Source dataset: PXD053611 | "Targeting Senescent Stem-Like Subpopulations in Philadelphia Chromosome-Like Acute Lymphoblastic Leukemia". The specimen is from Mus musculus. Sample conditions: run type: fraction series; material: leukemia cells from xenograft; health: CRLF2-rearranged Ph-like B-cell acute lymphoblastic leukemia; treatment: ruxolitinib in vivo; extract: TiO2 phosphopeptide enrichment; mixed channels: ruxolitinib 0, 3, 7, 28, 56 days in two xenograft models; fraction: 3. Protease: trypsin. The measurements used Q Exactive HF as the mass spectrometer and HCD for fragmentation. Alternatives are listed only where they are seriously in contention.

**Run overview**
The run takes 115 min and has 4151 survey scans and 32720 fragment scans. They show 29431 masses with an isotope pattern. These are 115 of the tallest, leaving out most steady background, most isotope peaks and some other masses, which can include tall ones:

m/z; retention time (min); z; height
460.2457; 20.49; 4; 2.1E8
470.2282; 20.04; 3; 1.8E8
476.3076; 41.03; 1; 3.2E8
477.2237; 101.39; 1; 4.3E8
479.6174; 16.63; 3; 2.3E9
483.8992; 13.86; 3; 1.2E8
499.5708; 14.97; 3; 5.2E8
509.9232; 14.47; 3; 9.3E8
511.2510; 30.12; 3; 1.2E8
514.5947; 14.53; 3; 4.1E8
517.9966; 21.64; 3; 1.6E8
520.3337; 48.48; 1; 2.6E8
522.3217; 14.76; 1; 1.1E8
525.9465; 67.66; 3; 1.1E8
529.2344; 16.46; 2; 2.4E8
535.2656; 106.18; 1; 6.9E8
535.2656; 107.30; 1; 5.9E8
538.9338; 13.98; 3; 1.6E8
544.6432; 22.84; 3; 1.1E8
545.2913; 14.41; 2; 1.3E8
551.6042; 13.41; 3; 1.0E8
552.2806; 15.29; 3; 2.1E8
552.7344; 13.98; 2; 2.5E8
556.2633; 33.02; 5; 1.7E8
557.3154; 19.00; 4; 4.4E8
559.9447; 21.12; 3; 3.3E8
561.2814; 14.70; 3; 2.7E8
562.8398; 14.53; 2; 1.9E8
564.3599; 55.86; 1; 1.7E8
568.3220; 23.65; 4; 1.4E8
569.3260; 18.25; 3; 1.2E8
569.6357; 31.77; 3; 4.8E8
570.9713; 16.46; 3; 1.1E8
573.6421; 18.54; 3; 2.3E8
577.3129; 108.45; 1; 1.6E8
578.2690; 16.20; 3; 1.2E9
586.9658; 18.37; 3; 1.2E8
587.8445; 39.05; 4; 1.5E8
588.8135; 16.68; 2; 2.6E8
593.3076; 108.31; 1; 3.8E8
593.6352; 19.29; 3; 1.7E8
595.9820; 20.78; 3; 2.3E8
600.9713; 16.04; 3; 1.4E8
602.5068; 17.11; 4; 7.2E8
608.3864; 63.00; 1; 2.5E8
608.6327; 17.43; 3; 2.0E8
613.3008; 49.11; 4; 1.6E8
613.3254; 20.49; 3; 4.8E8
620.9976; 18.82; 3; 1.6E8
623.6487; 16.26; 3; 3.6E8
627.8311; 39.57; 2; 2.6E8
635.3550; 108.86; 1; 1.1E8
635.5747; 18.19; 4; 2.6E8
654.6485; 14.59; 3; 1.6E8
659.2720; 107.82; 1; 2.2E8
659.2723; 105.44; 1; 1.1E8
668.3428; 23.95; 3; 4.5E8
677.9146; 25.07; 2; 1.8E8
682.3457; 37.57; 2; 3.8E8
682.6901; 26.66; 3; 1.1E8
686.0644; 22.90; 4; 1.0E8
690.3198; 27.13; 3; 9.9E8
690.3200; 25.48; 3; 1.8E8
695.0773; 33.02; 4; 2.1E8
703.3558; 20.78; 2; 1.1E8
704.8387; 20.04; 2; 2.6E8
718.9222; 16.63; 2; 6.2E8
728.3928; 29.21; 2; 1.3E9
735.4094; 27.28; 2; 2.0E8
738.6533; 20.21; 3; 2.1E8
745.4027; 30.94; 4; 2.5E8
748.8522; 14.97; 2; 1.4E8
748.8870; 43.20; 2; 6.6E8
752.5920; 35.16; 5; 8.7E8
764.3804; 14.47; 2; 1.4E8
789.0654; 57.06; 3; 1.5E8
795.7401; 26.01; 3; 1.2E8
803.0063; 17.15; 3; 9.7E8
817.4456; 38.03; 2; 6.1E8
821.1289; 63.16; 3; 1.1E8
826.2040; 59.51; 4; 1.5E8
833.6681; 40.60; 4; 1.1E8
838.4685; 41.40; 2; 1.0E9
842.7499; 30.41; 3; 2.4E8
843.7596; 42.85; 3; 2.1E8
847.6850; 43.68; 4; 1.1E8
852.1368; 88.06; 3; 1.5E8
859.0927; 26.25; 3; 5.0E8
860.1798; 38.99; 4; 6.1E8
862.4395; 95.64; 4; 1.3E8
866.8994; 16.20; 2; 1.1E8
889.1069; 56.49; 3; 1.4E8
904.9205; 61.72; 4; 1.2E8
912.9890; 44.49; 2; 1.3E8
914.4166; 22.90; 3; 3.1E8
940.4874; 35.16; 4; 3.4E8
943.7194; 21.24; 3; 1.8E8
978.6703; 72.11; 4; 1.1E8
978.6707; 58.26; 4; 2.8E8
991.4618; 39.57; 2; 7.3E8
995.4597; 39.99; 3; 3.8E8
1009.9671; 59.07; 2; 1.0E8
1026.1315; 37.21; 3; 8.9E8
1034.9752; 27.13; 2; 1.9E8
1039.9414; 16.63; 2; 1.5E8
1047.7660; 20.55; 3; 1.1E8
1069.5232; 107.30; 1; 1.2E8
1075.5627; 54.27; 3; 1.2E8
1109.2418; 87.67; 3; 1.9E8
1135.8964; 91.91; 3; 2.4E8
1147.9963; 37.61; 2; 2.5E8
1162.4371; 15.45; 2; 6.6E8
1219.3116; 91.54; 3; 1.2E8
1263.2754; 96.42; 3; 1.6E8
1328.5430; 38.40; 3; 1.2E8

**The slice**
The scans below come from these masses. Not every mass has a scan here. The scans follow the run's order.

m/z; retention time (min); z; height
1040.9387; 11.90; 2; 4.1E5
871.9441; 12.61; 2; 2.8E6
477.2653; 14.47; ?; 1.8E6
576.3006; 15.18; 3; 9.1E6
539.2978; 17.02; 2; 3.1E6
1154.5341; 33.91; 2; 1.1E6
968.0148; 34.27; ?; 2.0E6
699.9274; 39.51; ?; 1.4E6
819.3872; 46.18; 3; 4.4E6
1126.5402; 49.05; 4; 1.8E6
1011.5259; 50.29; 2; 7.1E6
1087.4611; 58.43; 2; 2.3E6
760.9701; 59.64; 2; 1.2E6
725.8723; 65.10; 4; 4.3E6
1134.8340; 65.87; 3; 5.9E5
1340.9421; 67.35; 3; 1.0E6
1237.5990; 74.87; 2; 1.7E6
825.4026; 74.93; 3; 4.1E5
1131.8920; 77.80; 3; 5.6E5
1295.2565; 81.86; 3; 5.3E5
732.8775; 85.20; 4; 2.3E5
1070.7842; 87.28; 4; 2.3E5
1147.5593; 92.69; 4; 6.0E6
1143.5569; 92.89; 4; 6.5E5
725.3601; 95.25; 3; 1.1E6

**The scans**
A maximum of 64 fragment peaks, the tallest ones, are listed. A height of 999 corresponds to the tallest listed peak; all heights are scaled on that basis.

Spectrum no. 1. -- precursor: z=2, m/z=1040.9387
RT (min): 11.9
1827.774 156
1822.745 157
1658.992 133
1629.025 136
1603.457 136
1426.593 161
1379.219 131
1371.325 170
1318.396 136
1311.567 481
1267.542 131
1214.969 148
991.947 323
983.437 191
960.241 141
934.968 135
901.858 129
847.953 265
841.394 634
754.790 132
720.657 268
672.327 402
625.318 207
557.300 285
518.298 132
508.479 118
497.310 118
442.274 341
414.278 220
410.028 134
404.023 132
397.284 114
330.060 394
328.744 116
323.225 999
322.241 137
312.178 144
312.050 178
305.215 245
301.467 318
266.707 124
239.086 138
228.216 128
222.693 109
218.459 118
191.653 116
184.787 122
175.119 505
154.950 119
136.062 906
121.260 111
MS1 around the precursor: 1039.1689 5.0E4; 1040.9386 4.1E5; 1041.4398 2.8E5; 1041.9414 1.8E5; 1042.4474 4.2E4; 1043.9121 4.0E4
Assignment: (+304.21)-HDDGT(+79.97)QSDSENAGAHR
ID confidence: 0.55
Other contenders: (+304.21)-HDDGTQS(+79.97)DSENAGAHR [0.35]
The site of the modification is ambiguous.
Assignments (best match): 175.119 [y1+], 312.178 [y2+], 625.318 [y6+], 841.394 [y8+], 442.274 [b1+], 557.300 [b2+], 672.327 [b3+], 1311.567 [y13-H3PO4+], 1426.593 [y14-H3PO4+], 414.278 [a1+], 991.947 [parent-H3PO4++], 305.215 [tag ion]

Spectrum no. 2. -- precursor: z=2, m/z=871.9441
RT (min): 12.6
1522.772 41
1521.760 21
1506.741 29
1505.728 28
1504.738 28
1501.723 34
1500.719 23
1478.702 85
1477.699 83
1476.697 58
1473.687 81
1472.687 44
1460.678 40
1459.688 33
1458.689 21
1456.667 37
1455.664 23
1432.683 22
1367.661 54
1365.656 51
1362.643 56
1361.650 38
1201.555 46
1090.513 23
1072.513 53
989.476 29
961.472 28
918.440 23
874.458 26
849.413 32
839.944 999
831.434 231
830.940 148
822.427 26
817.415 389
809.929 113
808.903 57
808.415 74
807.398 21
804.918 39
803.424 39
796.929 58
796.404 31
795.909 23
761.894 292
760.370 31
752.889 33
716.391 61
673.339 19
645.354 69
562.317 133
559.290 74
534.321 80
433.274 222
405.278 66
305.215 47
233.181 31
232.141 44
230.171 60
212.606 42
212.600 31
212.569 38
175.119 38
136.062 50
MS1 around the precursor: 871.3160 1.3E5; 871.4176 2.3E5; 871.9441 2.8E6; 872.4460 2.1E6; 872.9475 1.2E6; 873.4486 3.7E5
Assignment: no peptide assigned

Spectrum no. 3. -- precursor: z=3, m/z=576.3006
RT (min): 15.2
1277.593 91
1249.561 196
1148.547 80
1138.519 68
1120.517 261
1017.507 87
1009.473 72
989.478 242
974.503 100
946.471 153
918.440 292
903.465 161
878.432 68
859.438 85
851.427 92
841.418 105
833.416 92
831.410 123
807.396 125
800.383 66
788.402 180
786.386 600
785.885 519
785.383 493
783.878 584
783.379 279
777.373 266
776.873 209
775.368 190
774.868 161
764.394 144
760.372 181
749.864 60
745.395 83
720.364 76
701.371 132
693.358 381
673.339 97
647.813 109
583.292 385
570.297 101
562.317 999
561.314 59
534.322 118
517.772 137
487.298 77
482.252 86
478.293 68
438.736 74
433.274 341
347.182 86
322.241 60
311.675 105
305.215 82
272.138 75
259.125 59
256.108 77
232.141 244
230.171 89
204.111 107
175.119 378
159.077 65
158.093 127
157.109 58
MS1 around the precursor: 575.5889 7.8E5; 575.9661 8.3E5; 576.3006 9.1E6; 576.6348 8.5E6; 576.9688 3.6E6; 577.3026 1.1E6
Assignment: (+304.21)-QEMASASSSQR(+28.03)GR
ID confidence: 0.80
Other contenders: anything else [0.20]
Assignments: 175.119 [y1+], 232.141 [y2+], 438.736 [y8++], 482.252 [y9++], 517.772 [y10++], 583.292 [y11++], 647.813 [y12++], 433.274 [b1+], 562.317 [b2+], 693.358 [b3+], 764.394 [b4+], 851.427 [b5+], 157.109 [y1-H2O+], 158.093 [y1-NH3+], 701.371 [y6-NH3+], 788.402 [y7-NH3+], 859.438 [y8-NH3+], 946.471 [y9-NH3+], 1017.507 [y10-NH3+], 1148.547 [y11-NH3+], 1277.593 [y12-NH3+], 833.416 [b5-H2O+], 534.322 [a2+], 570.297 [parent-H2O+++], 159.077 [int. AS], 305.215 [tag ion]

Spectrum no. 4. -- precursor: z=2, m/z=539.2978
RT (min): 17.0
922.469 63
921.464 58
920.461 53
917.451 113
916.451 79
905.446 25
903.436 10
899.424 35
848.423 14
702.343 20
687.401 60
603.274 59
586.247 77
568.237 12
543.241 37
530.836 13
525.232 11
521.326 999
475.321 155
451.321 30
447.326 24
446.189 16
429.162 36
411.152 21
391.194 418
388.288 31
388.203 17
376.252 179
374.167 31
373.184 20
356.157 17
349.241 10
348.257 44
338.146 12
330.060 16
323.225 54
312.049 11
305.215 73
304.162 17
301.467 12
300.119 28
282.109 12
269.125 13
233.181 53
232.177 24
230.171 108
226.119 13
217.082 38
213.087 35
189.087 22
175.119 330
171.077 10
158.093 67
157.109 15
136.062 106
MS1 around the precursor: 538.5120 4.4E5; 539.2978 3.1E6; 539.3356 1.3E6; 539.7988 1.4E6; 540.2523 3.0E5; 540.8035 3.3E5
Assignment: (+304.21)-AVPDSER
ID confidence: 0.98
Assignments: 175.119 [y1+], 304.162 [y2+], 391.194 [y3+], 603.274 [y5+], 702.343 [y6+], 376.252 [b1+], 475.321 [b2+], 687.401 [b4+], 157.109 [y1-H2O+], 158.093 [y1-NH3+], 373.184 [y3-H2O+], 374.167 [y3-NH3+], 586.247 [y5-NH3+], 348.257 [a1+], 447.326 [a2+], 282.109 [int. PDS-H2O], 300.119 [int. PDS], 429.162 [int. PDSE], 305.215 [tag ion]

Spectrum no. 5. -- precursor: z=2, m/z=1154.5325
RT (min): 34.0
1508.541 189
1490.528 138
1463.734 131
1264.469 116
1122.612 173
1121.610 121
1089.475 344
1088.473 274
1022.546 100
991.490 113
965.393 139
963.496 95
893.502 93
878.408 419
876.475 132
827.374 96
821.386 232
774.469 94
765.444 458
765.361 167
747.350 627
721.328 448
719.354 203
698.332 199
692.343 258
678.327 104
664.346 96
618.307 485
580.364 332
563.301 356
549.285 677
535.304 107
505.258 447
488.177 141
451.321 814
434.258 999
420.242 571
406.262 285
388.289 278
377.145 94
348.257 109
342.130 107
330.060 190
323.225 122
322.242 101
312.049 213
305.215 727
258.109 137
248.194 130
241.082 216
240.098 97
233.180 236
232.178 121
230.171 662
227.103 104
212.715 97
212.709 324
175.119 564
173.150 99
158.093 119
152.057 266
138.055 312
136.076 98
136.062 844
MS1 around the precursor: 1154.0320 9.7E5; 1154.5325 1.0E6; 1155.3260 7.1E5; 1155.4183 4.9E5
Assignment: (+304.21)-EDS(+79.97)EPEDVEQGQEK(+304.21) with an M+1 precursor
ID confidence: 0.99
Assignments: 451.321 [y1+], 580.364 [y2+], 765.444 [y4+], 893.502 [y5+], 1022.546 [y6+], 1121.610 [y7+], 434.258 [b1+], 549.285 [b2+], 876.475 [y5-NH3+], 618.307 [b3-H3PO4+], 747.350 [b4-H3PO4+], 1088.473 [b7-H3PO4+], 406.262 [a1+], 342.130 [int. PED], 305.215 [tag ion], 1089.475 [b7-H3PO4+ iso1], 1122.612 [y7+ iso1]

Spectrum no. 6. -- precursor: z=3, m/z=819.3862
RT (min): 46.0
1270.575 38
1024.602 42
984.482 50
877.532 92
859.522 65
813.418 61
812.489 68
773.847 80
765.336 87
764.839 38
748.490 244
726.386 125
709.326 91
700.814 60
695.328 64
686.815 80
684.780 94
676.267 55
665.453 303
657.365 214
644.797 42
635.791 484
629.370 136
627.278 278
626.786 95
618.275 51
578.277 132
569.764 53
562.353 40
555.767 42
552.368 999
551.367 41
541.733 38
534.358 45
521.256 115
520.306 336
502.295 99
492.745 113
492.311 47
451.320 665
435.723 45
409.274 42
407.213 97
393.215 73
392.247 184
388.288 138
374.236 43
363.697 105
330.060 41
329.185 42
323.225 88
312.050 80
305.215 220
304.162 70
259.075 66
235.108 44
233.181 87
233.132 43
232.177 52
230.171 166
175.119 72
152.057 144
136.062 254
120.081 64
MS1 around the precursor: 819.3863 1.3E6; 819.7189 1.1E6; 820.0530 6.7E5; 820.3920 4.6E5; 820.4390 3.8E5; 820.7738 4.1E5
Assignment: (+304.21)-SQHS(+79.97)SGNGNDFEM(+15.99)ITK(+304.21)
ID confidence: 0.95
Assignments: 451.320 [y1+], 552.368 [y2+], 665.453 [y3+], 812.489 [y4+], 392.247 [b1+], 520.306 [b2+], 657.365 [b3+], 329.185 [b3++], 541.733 [b7++], 684.780 [b10++], 534.358 [y2-H2O+], 748.490 [y4-CH4SO+], 877.532 [y5-CH4SO+], 1024.602 [y6-CH4SO+], 502.295 [b2-H2O+], 726.386 [b4-H3PO4+], 363.697 [b4-H3PO4++], 813.418 [b5-H3PO4+], 407.213 [b5-H3PO4++], 435.723 [b6-H3PO4++], 984.482 [b7-H3PO4+], 492.745 [b7-H3PO4++], 521.256 [b8-H3PO4++], 578.277 [b9-H3PO4++], 1270.575 [b10-H3PO4+], 635.791 [b10-H3PO4++], 676.267 [b10-NH3++], 709.326 [b11-H3PO4++], 773.847 [b12-H3PO4++], 492.311 [a2+], 629.370 [a3+], 120.081 [immonium F], 305.215 [tag ion]

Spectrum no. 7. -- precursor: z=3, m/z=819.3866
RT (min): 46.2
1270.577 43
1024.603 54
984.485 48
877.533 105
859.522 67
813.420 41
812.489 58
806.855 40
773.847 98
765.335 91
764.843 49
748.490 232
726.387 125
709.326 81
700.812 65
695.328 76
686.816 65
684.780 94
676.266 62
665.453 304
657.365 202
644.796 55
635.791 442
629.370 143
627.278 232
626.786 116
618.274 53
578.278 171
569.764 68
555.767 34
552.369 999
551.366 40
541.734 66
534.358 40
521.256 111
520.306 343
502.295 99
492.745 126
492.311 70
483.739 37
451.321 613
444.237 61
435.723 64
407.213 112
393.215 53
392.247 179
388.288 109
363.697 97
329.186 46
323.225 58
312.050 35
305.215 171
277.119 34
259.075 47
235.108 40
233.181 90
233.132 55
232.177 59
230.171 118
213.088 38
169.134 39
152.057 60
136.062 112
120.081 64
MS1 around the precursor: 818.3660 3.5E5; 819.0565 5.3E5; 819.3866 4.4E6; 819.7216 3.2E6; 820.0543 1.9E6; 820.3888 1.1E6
The same precursor as scan 6 and at about the same time. Shared peaks include that scan's b3+, b3++, b7++, b10++, y1+, y2+, y3+ and y4+.
Assignment: (+304.21)-SQHS(+79.97)SGNGNDFEM(+15.99)ITK(+304.21)
ID confidence: 0.95
Assignments: 451.321 [y1+], 552.369 [y2+], 665.453 [y3+], 812.489 [y4+], 392.247 [b1+], 520.306 [b2+], 657.365 [b3+], 329.186 [b3++], 541.734 [b7++], 684.780 [b10++], 534.358 [y2-H2O+], 748.490 [y4-CH4SO+], 877.533 [y5-CH4SO+], 1024.603 [y6-CH4SO+], 502.295 [b2-H2O+], 726.387 [b4-H3PO4+], 363.697 [b4-H3PO4++], 813.420 [b5-H3PO4+], 407.213 [b5-H3PO4++], 435.723 [b6-H3PO4++], 984.485 [b7-H3PO4+], 492.745 [b7-H3PO4++], 521.256 [b8-H3PO4++], 578.278 [b9-H3PO4++], 1270.577 [b10-H3PO4+], 635.791 [b10-H3PO4++], 676.266 [b10-NH3++], 709.326 [b11-H3PO4++], 773.847 [b12-H3PO4++], 492.311 [a2+], 629.370 [a3+], 277.119 [int. FE], 120.081 [immonium F], 305.215 [tag ion]

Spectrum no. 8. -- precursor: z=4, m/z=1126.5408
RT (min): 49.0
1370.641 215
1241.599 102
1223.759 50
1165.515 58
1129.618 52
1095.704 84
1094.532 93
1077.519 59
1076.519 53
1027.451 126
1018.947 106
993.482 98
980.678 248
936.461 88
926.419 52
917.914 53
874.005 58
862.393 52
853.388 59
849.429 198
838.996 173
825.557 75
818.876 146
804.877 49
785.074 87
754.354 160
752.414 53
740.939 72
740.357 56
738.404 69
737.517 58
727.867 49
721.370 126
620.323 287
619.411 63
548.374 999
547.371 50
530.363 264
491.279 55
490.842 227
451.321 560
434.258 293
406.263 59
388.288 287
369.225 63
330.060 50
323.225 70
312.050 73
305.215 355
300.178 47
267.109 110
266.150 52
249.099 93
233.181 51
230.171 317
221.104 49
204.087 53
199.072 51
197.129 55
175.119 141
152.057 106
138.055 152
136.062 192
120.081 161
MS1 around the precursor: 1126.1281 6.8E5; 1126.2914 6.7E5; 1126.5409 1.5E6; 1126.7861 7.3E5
Assignment: (+304.21)-EGETQSGTFEHESQSDFQNSQS(+79.97)PVQEQDK(+304.21)PK(+304.21) with an M+2 precursor
ID confidence: 0.75
Other contenders: (+304.21)-EGETQSGTFEHESQSDFQNS(+79.97)QSPVQEQDK(+304.21)PK(+304.21) with an M+2 precursor [0.20]
The site of the modification is ambiguous.
Assignments (best match): 451.321 [y1+], 548.374 [y2+], 980.678 [y3+], 490.842 [y3++], 1095.704 [y4+], 1223.759 [y5+], 740.939 [y7++], 838.996 [y9++], 434.258 [b1+], 491.279 [b2+], 620.323 [b3+], 721.370 [b4+], 849.429 [b5+], 936.461 [b6+], 993.482 [b7+], 1094.532 [b8+], 1241.599 [b9+], 1370.641 [b10+], 754.354 [b11++], 818.876 [b12++], 862.393 [b13++], 926.419 [b14++], 1027.451 [b16++], 530.363 [y2-H2O+], 1076.519 [b8-H2O+], 853.388 [b13-H2O++], 917.914 [b14-NH3++], 1018.947 [b16-NH3++], 406.263 [a1+], 197.129 [int. PV], 249.099 [int. EH-H2O], 267.109 [int. EH], 120.081 [immonium F], 305.215 [tag ion], 1077.519 [b8-H2O+ iso1]

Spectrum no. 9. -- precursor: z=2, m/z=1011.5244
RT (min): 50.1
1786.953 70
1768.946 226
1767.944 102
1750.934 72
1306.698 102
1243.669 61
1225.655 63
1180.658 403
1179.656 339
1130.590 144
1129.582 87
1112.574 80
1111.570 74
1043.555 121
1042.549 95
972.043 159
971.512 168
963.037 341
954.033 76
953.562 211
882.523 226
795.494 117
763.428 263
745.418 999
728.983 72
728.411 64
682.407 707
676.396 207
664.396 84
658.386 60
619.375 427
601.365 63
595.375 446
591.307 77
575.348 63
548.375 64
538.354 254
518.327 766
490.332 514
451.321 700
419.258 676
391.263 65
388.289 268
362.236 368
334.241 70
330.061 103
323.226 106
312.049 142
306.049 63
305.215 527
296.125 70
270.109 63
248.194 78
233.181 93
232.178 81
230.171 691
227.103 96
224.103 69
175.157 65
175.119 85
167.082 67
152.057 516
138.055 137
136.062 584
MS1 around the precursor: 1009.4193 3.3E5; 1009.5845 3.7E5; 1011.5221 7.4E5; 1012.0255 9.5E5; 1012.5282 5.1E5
Assignment: (+304.21)-GGVTGS(+79.97)PEASISGSK(+304.21)
ID confidence: 0.99
Assignments: 451.321 [y1+], 538.354 [y2+], 595.375 [y3+], 682.407 [y4+], 795.494 [y5+], 882.523 [y6+], 953.562 [y7+], 1179.656 [y9+], 362.236 [b1+], 419.258 [b2+], 518.327 [b3+], 619.375 [b4+], 676.396 [b5+], 664.396 [y4-H2O+], 601.365 [b4-H2O+], 658.386 [b5-H2O+], 745.418 [b6-H3PO4+], 971.512 [b8-H3PO4+], 1042.549 [b9-H3PO4+], 1129.582 [b10-H3PO4+], 334.241 [a1+], 391.263 [a2+], 490.332 [a3+], 227.103 [int. PE], 305.215 [tag ion], 1043.555 [b9-H3PO4+ iso1], 1180.658 [y9+ iso1]

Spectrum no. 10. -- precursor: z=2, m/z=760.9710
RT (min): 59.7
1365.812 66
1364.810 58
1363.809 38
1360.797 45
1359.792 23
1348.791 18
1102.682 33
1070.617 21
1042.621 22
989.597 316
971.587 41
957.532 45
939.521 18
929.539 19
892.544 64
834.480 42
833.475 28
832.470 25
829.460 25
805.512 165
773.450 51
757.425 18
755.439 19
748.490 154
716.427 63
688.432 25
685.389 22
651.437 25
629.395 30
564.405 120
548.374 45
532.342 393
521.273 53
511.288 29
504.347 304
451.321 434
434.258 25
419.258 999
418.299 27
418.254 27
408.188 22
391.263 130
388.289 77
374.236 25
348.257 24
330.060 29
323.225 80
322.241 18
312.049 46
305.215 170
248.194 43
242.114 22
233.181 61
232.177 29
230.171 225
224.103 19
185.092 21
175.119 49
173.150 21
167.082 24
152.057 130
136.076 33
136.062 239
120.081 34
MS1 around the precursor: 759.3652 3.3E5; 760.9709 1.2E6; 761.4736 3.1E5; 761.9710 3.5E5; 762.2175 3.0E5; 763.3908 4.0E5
Assignment: (+304.21)-NLPSGPSLK(+304.21)
ID confidence: 0.99
Assignments: 451.321 [y1+], 564.405 [y2+], 651.437 [y3+], 748.490 [y4+], 805.512 [y5+], 892.544 [y6+], 989.597 [y7+], 1102.682 [y8+], 419.258 [b1+], 532.342 [b2+], 629.395 [b3+], 716.427 [b4+], 773.450 [b5+], 957.532 [b7+], 1070.617 [b8+], 971.587 [y7-H2O+], 755.439 [b5-H2O+], 939.521 [b7-H2O+], 391.263 [a1+], 504.347 [a2+], 688.432 [a4+], 929.539 [a7+], 1042.621 [a8+], 167.082 [int. PS-H2O], 185.092 [int. PS], 224.103 [int. PSG-H2O], 242.114 [int. PSG], 305.215 [tag ion]

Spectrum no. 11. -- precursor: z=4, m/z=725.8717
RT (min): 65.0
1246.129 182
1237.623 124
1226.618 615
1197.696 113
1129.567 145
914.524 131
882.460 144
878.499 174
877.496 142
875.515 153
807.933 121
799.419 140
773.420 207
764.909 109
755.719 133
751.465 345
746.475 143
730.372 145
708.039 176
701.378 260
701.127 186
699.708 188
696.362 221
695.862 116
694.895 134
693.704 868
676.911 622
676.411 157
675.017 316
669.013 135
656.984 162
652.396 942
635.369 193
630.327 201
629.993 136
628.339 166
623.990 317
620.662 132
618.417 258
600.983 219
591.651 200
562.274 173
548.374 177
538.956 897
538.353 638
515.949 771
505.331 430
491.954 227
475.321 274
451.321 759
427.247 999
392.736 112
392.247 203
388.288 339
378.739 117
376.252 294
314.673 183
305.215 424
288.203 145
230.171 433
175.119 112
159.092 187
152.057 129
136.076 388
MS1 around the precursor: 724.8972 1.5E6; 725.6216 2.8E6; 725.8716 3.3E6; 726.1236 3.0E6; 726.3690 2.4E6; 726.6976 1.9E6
Assignment: (+304.21)-SILQEENRRDS(+79.97)WSYVNSK(+304.21) with an M+1 precursor
ID confidence: 0.80
Other contenders: (+304.21)-SILQEENRRDSWS(+79.97)YVNSK(+304.21) with an M+1 precursor [0.15]
The site of the modification is ambiguous.
Assignments (best match): 451.321 [y1+], 538.353 [y2+], 652.396 [y3+], 751.465 [y4+], 914.524 [y5+], 392.247 [b1+], 505.331 [b2+], 618.417 [b3+], 746.475 [b4+], 875.515 [b5+], 773.420 [b10++], 515.949 [b10+++], 635.369 [y3-NH3+], 764.909 [b10-NH3++], 807.933 [b11-H3PO4++], 701.127 [parent-H3PO4++++], 136.076 [immonium Y], 159.092 [immonium W], 305.215 [tag ion], 701.378 [parent-H3PO4++++ iso1]

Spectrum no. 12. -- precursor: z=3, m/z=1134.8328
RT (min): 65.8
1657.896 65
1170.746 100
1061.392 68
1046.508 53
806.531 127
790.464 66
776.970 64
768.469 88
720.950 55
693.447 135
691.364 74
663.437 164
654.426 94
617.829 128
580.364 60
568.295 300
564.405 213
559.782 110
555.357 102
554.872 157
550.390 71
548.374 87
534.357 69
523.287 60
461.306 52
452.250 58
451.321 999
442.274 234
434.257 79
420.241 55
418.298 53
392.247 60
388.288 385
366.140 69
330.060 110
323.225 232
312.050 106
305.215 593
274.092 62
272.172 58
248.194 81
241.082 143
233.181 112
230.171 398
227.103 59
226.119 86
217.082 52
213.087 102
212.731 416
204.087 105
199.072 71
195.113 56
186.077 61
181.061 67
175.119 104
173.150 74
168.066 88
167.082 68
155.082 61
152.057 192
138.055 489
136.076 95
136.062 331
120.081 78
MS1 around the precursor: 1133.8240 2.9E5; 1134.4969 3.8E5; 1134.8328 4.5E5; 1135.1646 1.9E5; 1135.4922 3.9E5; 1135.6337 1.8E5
Assignment: (+304.21)-HIVNHDDVFEESEELS(+79.97)S(+79.97)DEEM(+15.99)K(+304.21)
ID confidence: 0.50
Other contenders: (+304.21)-HIVNHDDVFEES(+79.97)EELS(+79.97)SDEEM(+15.99)K(+304.21) [0.20]; (+304.21)-HIVNHDDVFEES(+79.97)EELSS(+79.97)DEEM(+15.99)K(+304.21) [0.20]
The site of the modification is ambiguous.
Assignments (best match): 451.321 [y1+], 442.274 [b1+], 555.357 [b2+], 654.426 [b3+], 768.469 [b4+], 568.295 [b7++], 617.829 [b8++], 691.364 [b9++], 534.357 [y2-CH4SO+], 559.782 [b7-NH3++], 120.081 [immonium F], 305.215 [tag ion]

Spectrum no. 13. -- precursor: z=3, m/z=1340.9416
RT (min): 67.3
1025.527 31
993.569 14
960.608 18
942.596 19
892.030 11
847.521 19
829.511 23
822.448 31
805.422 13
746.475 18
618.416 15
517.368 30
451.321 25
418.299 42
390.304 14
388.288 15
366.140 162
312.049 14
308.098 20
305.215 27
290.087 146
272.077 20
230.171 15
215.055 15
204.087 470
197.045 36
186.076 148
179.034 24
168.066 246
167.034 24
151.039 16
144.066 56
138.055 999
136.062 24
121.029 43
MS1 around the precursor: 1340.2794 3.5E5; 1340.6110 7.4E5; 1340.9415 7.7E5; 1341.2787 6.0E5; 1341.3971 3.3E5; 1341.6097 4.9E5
Assignment: unknown

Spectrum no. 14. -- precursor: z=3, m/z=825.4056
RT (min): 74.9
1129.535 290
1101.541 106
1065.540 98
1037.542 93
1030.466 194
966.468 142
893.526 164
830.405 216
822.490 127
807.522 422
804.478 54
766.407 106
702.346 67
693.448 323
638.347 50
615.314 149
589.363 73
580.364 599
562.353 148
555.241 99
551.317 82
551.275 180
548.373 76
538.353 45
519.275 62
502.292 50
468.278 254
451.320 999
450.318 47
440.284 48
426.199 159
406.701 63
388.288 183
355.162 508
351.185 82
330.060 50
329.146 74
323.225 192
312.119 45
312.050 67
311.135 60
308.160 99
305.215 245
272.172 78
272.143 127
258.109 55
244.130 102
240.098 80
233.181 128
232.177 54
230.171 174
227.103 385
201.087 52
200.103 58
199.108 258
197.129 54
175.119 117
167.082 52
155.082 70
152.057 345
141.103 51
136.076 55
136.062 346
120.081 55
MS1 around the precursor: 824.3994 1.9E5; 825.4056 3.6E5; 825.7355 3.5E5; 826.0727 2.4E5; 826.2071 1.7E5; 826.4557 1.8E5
Assignment: (+304.21)-YMTQMS(+79.97)VPEQAELEK(+304.21) with an M+2 precursor
ID confidence: 0.25
Other contenders: (+304.21)-YMT(+79.97)Q(+0.98)MSVPEQAELEK(+304.21) with an M+1 precursor [0.20]; (+304.21)-YMT(+79.97)QMSVPEQAELEK(+304.21) with an M+2 precursor [0.20]; (+304.21)-YMT(+79.97)QMSVPEQ(+0.98)AELEK(+304.21) with an M+1 precursor [0.15]; anything else [0.20]
Assignments (best match): 451.320 [y1+], 580.364 [y2+], 693.448 [y3+], 822.490 [y4+], 893.526 [y5+], 468.278 [b1+], 562.353 [y2-H2O+], 804.478 [y4-H2O+], 502.292 [y6-H2O++], 440.284 [a1+], 311.135 [int. EQA-H2O], 329.146 [int. EQA], 355.162 [int. PEQ], 426.199 [int. PEQA], 555.241 [int. PEQAE], 136.076 [immonium Y], 305.215 [tag ion]

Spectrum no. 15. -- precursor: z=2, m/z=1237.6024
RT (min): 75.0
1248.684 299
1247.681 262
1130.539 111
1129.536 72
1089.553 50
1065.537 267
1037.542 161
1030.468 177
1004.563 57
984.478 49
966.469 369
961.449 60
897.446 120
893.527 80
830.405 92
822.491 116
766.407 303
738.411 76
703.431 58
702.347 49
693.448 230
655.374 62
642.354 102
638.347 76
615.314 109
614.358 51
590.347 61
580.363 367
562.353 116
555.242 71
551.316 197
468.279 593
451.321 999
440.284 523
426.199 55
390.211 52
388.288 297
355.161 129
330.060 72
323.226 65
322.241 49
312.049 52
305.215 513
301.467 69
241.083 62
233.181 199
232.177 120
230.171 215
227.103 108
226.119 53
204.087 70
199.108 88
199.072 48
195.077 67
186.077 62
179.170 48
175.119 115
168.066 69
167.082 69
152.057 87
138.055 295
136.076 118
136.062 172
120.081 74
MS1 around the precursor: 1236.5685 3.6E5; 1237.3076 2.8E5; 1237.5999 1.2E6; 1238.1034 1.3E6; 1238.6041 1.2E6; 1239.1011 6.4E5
Assignment: (+304.21)-YMT(+79.97)Q(+0.98)MSVPEQAELEK(+304.21) with an M+1 precursor
ID confidence: 0.50
Other contenders: (+304.21)-YMT(+79.97)QMSVPEQAELEK(+304.21) with an M+2 precursor [0.15]; (+304.21)-YMT(+79.97)QMSVPEQ(+0.98)AELEK(+304.21) with an M+1 precursor [0.10]; (+304.21)-YMTQMS(+79.97)VPEQAELEK(+304.21) with an M+2 precursor [0.10]; anything else [0.15]
Assignments (best match): 451.321 [y1+], 580.363 [y2+], 693.448 [y3+], 822.491 [y4+], 893.527 [y5+], 1247.681 [y8+], 468.279 [b1+], 562.353 [y2-H2O+], 1004.563 [y6-NH3+], 440.284 [a1+], 355.161 [int. PEQ], 426.199 [int. PEQA], 555.242 [int. PEQAE], 136.076 [immonium Y], 305.215 [tag ion], 1248.684 [y8+ iso1]

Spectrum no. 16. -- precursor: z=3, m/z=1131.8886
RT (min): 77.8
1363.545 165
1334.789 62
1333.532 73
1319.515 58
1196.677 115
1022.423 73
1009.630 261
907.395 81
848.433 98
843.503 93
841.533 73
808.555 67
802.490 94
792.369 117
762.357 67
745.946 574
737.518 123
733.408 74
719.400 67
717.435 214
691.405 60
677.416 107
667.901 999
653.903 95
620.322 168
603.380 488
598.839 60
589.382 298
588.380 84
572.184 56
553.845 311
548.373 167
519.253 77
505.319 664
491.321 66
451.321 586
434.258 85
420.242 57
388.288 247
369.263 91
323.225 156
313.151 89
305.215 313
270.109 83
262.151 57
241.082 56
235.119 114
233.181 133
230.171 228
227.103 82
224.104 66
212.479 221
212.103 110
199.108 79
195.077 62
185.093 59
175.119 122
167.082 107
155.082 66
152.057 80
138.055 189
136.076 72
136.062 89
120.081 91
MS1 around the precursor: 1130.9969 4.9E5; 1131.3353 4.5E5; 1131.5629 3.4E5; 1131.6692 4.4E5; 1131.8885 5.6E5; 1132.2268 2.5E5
Assignment: (+304.21)-K(+304.21)ASNPVEVGIQVTPEDDDC(+57.02)LS(+79.97)TSSR with an M+1 precursor
ID confidence: 0.40
Other contenders: (+304.21)-K(+304.21)ASNPVEVGIQVTPEDDDC(+57.02)LSTS(+79.97)SR with an M+1 precursor [0.30]; (+304.21)-K(+304.21)ASNPVEVGIQVTPEDDDC(+57.02)LST(+79.97)SSR with an M+1 precursor [0.15]; (+304.21)-K(+304.21)ASNPVEVGIQ(+0.98)VTPEDDDC(+57.02)LS(+79.97)TSSR [0.10]
Assignments (best match): 175.119 [y1+], 262.151 [y2+], 737.518 [b1+], 369.263 [b1++], 808.555 [b2+], 1009.630 [b4+], 505.319 [b4++], 553.845 [b5++], 603.380 [b6++], 1334.789 [b7+], 667.901 [b7++], 717.435 [b8++], 745.946 [b9++], 802.490 [b10++], 519.253 [y5-H3PO4+], 792.369 [y7-H3PO4+], 907.395 [y8-H3PO4+], 1022.423 [y9-H3PO4+], 1363.545 [y12-H3PO4+], 199.108 [int. TP], 212.103 [int. NP], 227.103 [int. PE], 572.184 [int. PEDDD], 305.215 [tag ion]

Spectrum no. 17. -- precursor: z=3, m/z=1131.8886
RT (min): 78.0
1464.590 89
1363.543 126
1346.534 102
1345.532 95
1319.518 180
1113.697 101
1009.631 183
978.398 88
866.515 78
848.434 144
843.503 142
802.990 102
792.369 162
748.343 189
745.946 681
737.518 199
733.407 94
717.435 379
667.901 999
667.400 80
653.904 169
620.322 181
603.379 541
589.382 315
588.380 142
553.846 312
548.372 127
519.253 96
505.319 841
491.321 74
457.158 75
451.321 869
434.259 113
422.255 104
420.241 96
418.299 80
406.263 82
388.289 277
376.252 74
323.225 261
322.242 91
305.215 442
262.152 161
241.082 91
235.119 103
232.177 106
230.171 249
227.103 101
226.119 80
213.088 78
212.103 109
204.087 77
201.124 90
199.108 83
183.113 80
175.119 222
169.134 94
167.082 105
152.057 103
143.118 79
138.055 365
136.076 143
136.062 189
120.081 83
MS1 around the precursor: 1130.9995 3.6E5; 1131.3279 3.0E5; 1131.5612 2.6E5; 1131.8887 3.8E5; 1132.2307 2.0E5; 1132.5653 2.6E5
Assignment: (+304.21)-K(+304.21)ASNPVEVGIQVTPEDDDC(+57.02)LSTS(+79.97)SR with an M+1 precursor
ID confidence: 0.40
Other contenders: (+304.21)-K(+304.21)ASNPVEVGIQVTPEDDDC(+57.02)LS(+79.97)TSSR with an M+1 precursor [0.40]; (+304.21)-K(+304.21)ASNPVEVGIQVTPEDDDC(+57.02)LST(+79.97)SSR with an M+1 precursor [0.15]
The site of the modification is ambiguous.
Assignments (best match): 175.119 [y1+], 262.152 [y2+], 737.518 [b1+], 1009.631 [b4+], 505.319 [b4++], 553.846 [b5++], 603.379 [b6++], 667.901 [b7++], 717.435 [b8++], 745.946 [b9++], 866.515 [b11++], 519.253 [y5-H3PO4+], 792.369 [y7-H3PO4+], 1363.543 [y12-H3PO4+], 1464.590 [y13-H3PO4+], 183.113 [int. VT-H2O], 199.108 [int. TP], 201.124 [int. VT], 212.103 [int. NP], 227.103 [int. PE], 457.158 [int. PEDD], 305.215 [tag ion]

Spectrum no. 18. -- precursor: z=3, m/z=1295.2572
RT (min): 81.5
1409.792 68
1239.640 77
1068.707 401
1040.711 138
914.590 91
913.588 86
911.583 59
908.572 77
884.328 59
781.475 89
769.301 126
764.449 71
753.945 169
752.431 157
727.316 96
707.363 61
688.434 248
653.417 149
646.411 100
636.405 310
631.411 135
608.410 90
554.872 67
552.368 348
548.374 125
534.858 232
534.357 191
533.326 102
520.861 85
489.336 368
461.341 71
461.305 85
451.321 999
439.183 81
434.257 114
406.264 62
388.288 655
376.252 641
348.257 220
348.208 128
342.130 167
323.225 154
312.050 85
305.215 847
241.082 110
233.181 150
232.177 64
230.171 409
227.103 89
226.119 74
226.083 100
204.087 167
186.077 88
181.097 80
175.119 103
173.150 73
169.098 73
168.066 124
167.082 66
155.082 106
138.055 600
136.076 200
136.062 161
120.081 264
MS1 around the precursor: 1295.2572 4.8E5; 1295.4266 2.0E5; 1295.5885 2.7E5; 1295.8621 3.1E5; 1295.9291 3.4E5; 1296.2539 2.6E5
Assignment: (+304.21)-ALFK(+304.21)PPEDS(+79.97)QDDES(+79.97)DSDAEEEQTTK(+304.21)
ID confidence: 0.30
Other contenders: (+304.21)-ALFK(+304.21)PPEDS(+79.97)QDDESDS(+79.97)DAEEEQTTK(+304.21) [0.30]; (+304.21)-ALFK(+304.21)PPEDSQDDES(+79.97)DS(+79.97)DAEEEQTTK(+304.21) [0.30]
The site of the modification is ambiguous.
Assignments (best match): 451.321 [y1+], 552.368 [y2+], 653.417 [y3+], 781.475 [y4+], 1239.640 [y8+], 376.252 [b1+], 489.336 [b2+], 636.405 [b3+], 1068.707 [b4+], 534.858 [b4++], 753.945 [b8++], 534.357 [y2-H2O+], 764.449 [y4-NH3+], 348.257 [a1+], 461.341 [a2+], 608.410 [a3+], 1040.711 [a4+], 342.130 [int. PED], 439.183 [int. PPED], 120.081 [immonium F], 305.215 [tag ion]

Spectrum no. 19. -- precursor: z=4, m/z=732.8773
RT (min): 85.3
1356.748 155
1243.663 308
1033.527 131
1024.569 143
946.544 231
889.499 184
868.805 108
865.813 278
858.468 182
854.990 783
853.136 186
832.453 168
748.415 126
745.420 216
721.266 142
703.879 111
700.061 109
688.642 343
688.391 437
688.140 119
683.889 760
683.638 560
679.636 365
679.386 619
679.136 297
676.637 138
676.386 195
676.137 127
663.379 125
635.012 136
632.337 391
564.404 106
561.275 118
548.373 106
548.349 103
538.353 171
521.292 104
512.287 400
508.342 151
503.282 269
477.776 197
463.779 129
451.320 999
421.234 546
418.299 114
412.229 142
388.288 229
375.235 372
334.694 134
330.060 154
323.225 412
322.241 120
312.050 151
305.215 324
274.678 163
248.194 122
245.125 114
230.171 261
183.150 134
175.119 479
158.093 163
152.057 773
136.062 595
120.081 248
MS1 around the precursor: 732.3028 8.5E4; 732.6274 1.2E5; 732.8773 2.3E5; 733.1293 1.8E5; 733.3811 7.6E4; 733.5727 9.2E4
Assignment: (+304.21)-SRHSS(+79.97)IS(+79.97)PVRLPLNSSLGAELSR with an M+1 precursor
ID confidence: 0.70
Other contenders: (+304.21)-SRHS(+79.97)SIS(+79.97)PVRLPLNSSLGAELSR with an M+1 precursor [0.25]
The site of the modification is ambiguous.
Assignments (best match): 175.119 [y1+], 375.235 [y3+], 632.337 [y6+], 745.420 [y7+], 832.453 [y8+], 1033.527 [y10+], 1243.663 [y12+], 1356.748 [y13+], 854.990 [y16++], 548.349 [b2+], 274.678 [b2++], 158.093 [y1-NH3+], 245.125 [y2-NH3+], 748.415 [y14-NH3++], 889.499 [y17-H3PO4++], 334.694 [b3-NH3++], 421.234 [b5-H3PO4++], 477.776 [b6-H3PO4++], 561.275 [b7-H3PO4++], 305.215 [tag ion]

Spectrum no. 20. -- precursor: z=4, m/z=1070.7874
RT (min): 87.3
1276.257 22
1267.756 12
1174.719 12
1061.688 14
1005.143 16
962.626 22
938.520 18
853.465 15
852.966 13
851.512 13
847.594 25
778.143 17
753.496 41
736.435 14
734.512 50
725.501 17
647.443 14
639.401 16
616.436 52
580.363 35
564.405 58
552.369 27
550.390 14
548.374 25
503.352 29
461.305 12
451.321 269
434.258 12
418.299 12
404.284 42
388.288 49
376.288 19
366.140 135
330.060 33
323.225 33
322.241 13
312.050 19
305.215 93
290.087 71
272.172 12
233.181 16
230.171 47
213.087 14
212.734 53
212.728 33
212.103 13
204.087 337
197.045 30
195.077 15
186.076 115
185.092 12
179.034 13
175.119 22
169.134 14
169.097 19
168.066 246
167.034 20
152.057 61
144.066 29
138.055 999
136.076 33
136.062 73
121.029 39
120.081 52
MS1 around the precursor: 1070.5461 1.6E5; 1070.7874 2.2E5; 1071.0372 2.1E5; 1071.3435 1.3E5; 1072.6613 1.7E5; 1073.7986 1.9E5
Assignment: (+304.21)-VVLHPN(+1929.67)HSVVDIGLIK(+304.21) with an M+2 precursor
ID confidence: 0.90
Assignments: 451.321 [y1+], 564.405 [y2+], 734.512 [y4+], 847.594 [y5+], 962.626 [y6+], 1061.688 [y7+], 404.284 [b1+], 503.352 [b2+], 616.436 [b3+], 753.496 [b4+], 376.288 [a1+], 725.501 [a4+], 138.055 [ox HexNAc fragment], 144.066 [ox HexNAc fragment], 168.066 [ox HexNAc-2H2O], 186.076 [ox HexNAc-H2O], 204.087 [ox HexNAc], 290.087 [ox NeuGc-H2O], 366.140 [ox HexHexNAc], 1174.719 [Y0++], 1276.257 [Y1++], 212.103 [int. PN], 305.215 [tag ion]

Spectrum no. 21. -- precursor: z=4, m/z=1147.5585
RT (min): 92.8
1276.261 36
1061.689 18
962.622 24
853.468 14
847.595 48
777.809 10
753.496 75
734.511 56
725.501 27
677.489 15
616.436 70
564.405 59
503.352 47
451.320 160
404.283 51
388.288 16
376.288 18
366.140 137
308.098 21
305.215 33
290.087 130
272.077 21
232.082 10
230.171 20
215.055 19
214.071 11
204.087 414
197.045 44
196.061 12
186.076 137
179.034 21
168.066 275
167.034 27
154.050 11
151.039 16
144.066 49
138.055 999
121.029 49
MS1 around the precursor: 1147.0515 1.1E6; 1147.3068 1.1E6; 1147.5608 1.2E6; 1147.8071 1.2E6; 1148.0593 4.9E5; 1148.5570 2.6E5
Assignment: no confident match

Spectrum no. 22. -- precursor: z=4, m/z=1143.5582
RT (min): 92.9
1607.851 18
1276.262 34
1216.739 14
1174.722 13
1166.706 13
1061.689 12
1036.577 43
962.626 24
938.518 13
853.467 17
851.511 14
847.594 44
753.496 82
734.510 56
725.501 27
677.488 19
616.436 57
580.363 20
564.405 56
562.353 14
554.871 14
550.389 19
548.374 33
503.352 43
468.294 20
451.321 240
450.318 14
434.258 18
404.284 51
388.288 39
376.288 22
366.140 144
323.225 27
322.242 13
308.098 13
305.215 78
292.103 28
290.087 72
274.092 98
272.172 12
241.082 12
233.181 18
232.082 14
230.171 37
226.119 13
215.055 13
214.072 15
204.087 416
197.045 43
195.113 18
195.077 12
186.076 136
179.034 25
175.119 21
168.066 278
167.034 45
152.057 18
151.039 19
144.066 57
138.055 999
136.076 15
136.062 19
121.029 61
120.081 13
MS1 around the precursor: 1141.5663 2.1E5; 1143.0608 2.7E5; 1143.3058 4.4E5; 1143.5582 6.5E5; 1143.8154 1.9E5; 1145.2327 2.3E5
Assignment: (+304.21)-VVLHPN(+2220.77)HSVVDIGLIK(+304.21) with an M+2 precursor
ID confidence: 0.90
Assignments: 451.321 [y1+], 564.405 [y2+], 677.488 [y3+], 734.510 [y4+], 847.594 [y5+], 962.626 [y6+], 1061.689 [y7+], 404.284 [b1+], 503.352 [b2+], 616.436 [b3+], 753.496 [b4+], 376.288 [a1+], 725.501 [a4+], 138.055 [ox HexNAc fragment], 144.066 [ox HexNAc fragment], 168.066 [ox HexNAc-2H2O], 186.076 [ox HexNAc-H2O], 204.087 [ox HexNAc], 274.092 [ox NeuAc-H2O], 290.087 [ox NeuGc-H2O], 292.103 [ox NeuAc], 308.098 [ox NeuGc], 366.140 [ox HexHexNAc], 1174.722 [Y0++], 1276.262 [Y1++], 305.215 [tag ion]

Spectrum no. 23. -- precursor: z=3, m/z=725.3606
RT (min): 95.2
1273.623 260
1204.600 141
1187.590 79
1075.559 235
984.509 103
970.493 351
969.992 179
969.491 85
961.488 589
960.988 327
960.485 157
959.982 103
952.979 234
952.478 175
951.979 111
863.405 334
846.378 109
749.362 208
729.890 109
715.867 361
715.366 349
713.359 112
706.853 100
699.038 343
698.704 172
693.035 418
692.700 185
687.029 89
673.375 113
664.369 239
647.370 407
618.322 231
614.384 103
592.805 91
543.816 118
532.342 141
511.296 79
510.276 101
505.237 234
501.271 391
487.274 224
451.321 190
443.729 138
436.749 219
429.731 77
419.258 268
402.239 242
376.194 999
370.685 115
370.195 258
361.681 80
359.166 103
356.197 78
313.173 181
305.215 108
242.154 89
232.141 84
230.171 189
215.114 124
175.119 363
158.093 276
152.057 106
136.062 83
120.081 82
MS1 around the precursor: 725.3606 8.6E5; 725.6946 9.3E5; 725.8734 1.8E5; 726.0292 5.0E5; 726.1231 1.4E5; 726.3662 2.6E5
Assignment: (+304.21)-NIDRS(+79.97)EIVNMLEGSGR
ID confidence: 0.99
Assignments: 175.119 [y1+], 232.141 [y2+], 376.194 [y4+], 505.237 [y5+], 618.322 [y6+], 749.362 [y7+], 863.405 [y8+], 1075.559 [y10+], 1204.600 [y11+], 419.258 [b1+], 532.342 [b2+], 647.370 [b3+], 402.239 [b4++], 713.359 [b9++], 158.093 [y1-NH3+], 215.114 [y2-NH3+], 359.166 [y4-NH3+], 846.378 [y8-NH3+], 1273.623 [y12-H3PO4+], 715.366 [y13-H3PO4++], 436.749 [b5-H3PO4++], 501.271 [b6-H3PO4++], 664.369 [b9-H3PO4++], 729.890 [b10-H3PO4++], 692.700 [parent-H3PO4+++], 305.215 [tag ion], 693.035 [parent-H3PO4+++ iso1], 715.867 [y13-H3PO4++ iso1]

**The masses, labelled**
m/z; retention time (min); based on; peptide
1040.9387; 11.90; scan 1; (+304.21)-HDDGT(+79.97)QSDSENAGAHR (site uncertain)
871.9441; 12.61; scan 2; unassigned
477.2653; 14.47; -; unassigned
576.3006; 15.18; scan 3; (+304.21)-QEMASASSSQR(+28.03)GR (uncertain)
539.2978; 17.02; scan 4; (+304.21)-AVPDSER
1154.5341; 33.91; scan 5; (+304.21)-EDS(+79.97)EPEDVEQGQEK(+304.21) with an M+1 precursor
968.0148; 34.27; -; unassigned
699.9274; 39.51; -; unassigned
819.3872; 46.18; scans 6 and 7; (+304.21)-SQHS(+79.97)SGNGNDFEM(+15.99)ITK(+304.21)
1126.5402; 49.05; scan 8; (+304.21)-EGETQSGTFEHESQSDFQNSQS(+79.97)PVQEQDK(+304.21)PK(+304.21) with an M+2 precursor (site uncertain)
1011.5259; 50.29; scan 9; (+304.21)-GGVTGS(+79.97)PEASISGSK(+304.21)
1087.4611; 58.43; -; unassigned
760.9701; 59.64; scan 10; (+304.21)-NLPSGPSLK(+304.21)
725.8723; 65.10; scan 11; (+304.21)-SILQEENRRDS(+79.97)WSYVNSK(+304.21) with an M+1 precursor (site uncertain)
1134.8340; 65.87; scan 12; (+304.21)-HIVNHDDVFEESEELS(+79.97)S(+79.97)DEEM(+15.99)K(+304.21) (site uncertain)
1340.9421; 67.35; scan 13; unassigned
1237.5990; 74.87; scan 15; (+304.21)-YMT(+79.97)Q(+0.98)MSVPEQAELEK(+304.21) with an M+1 precursor (uncertain)
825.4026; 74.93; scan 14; (+304.21)-YMTQMS(+79.97)VPEQAELEK(+304.21) with an M+2 precursor (only a guess)
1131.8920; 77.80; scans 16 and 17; (+304.21)-K(+304.21)ASNPVEVGIQVTPEDDDC(+57.02)LSTS(+79.97)SR with an M+1 precursor (site uncertain)
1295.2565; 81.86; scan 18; (+304.21)-ALFK(+304.21)PPEDS(+79.97)QDDES(+79.97)DSDAEEEQTTK(+304.21) (site uncertain)
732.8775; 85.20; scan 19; (+304.21)-SRHSS(+79.97)IS(+79.97)PVRLPLNSSLGAELSR with an M+1 precursor (site uncertain)
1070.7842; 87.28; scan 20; (+304.21)-VVLHPN(+1929.67)HSVVDIGLIK(+304.21) with an M+2 precursor
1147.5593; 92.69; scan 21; unassigned
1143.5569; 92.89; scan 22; (+304.21)-VVLHPN(+2220.77)HSVVDIGLIK(+304.21) with an M+2 precursor
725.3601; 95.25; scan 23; (+304.21)-NIDRS(+79.97)EIVNMLEGSGR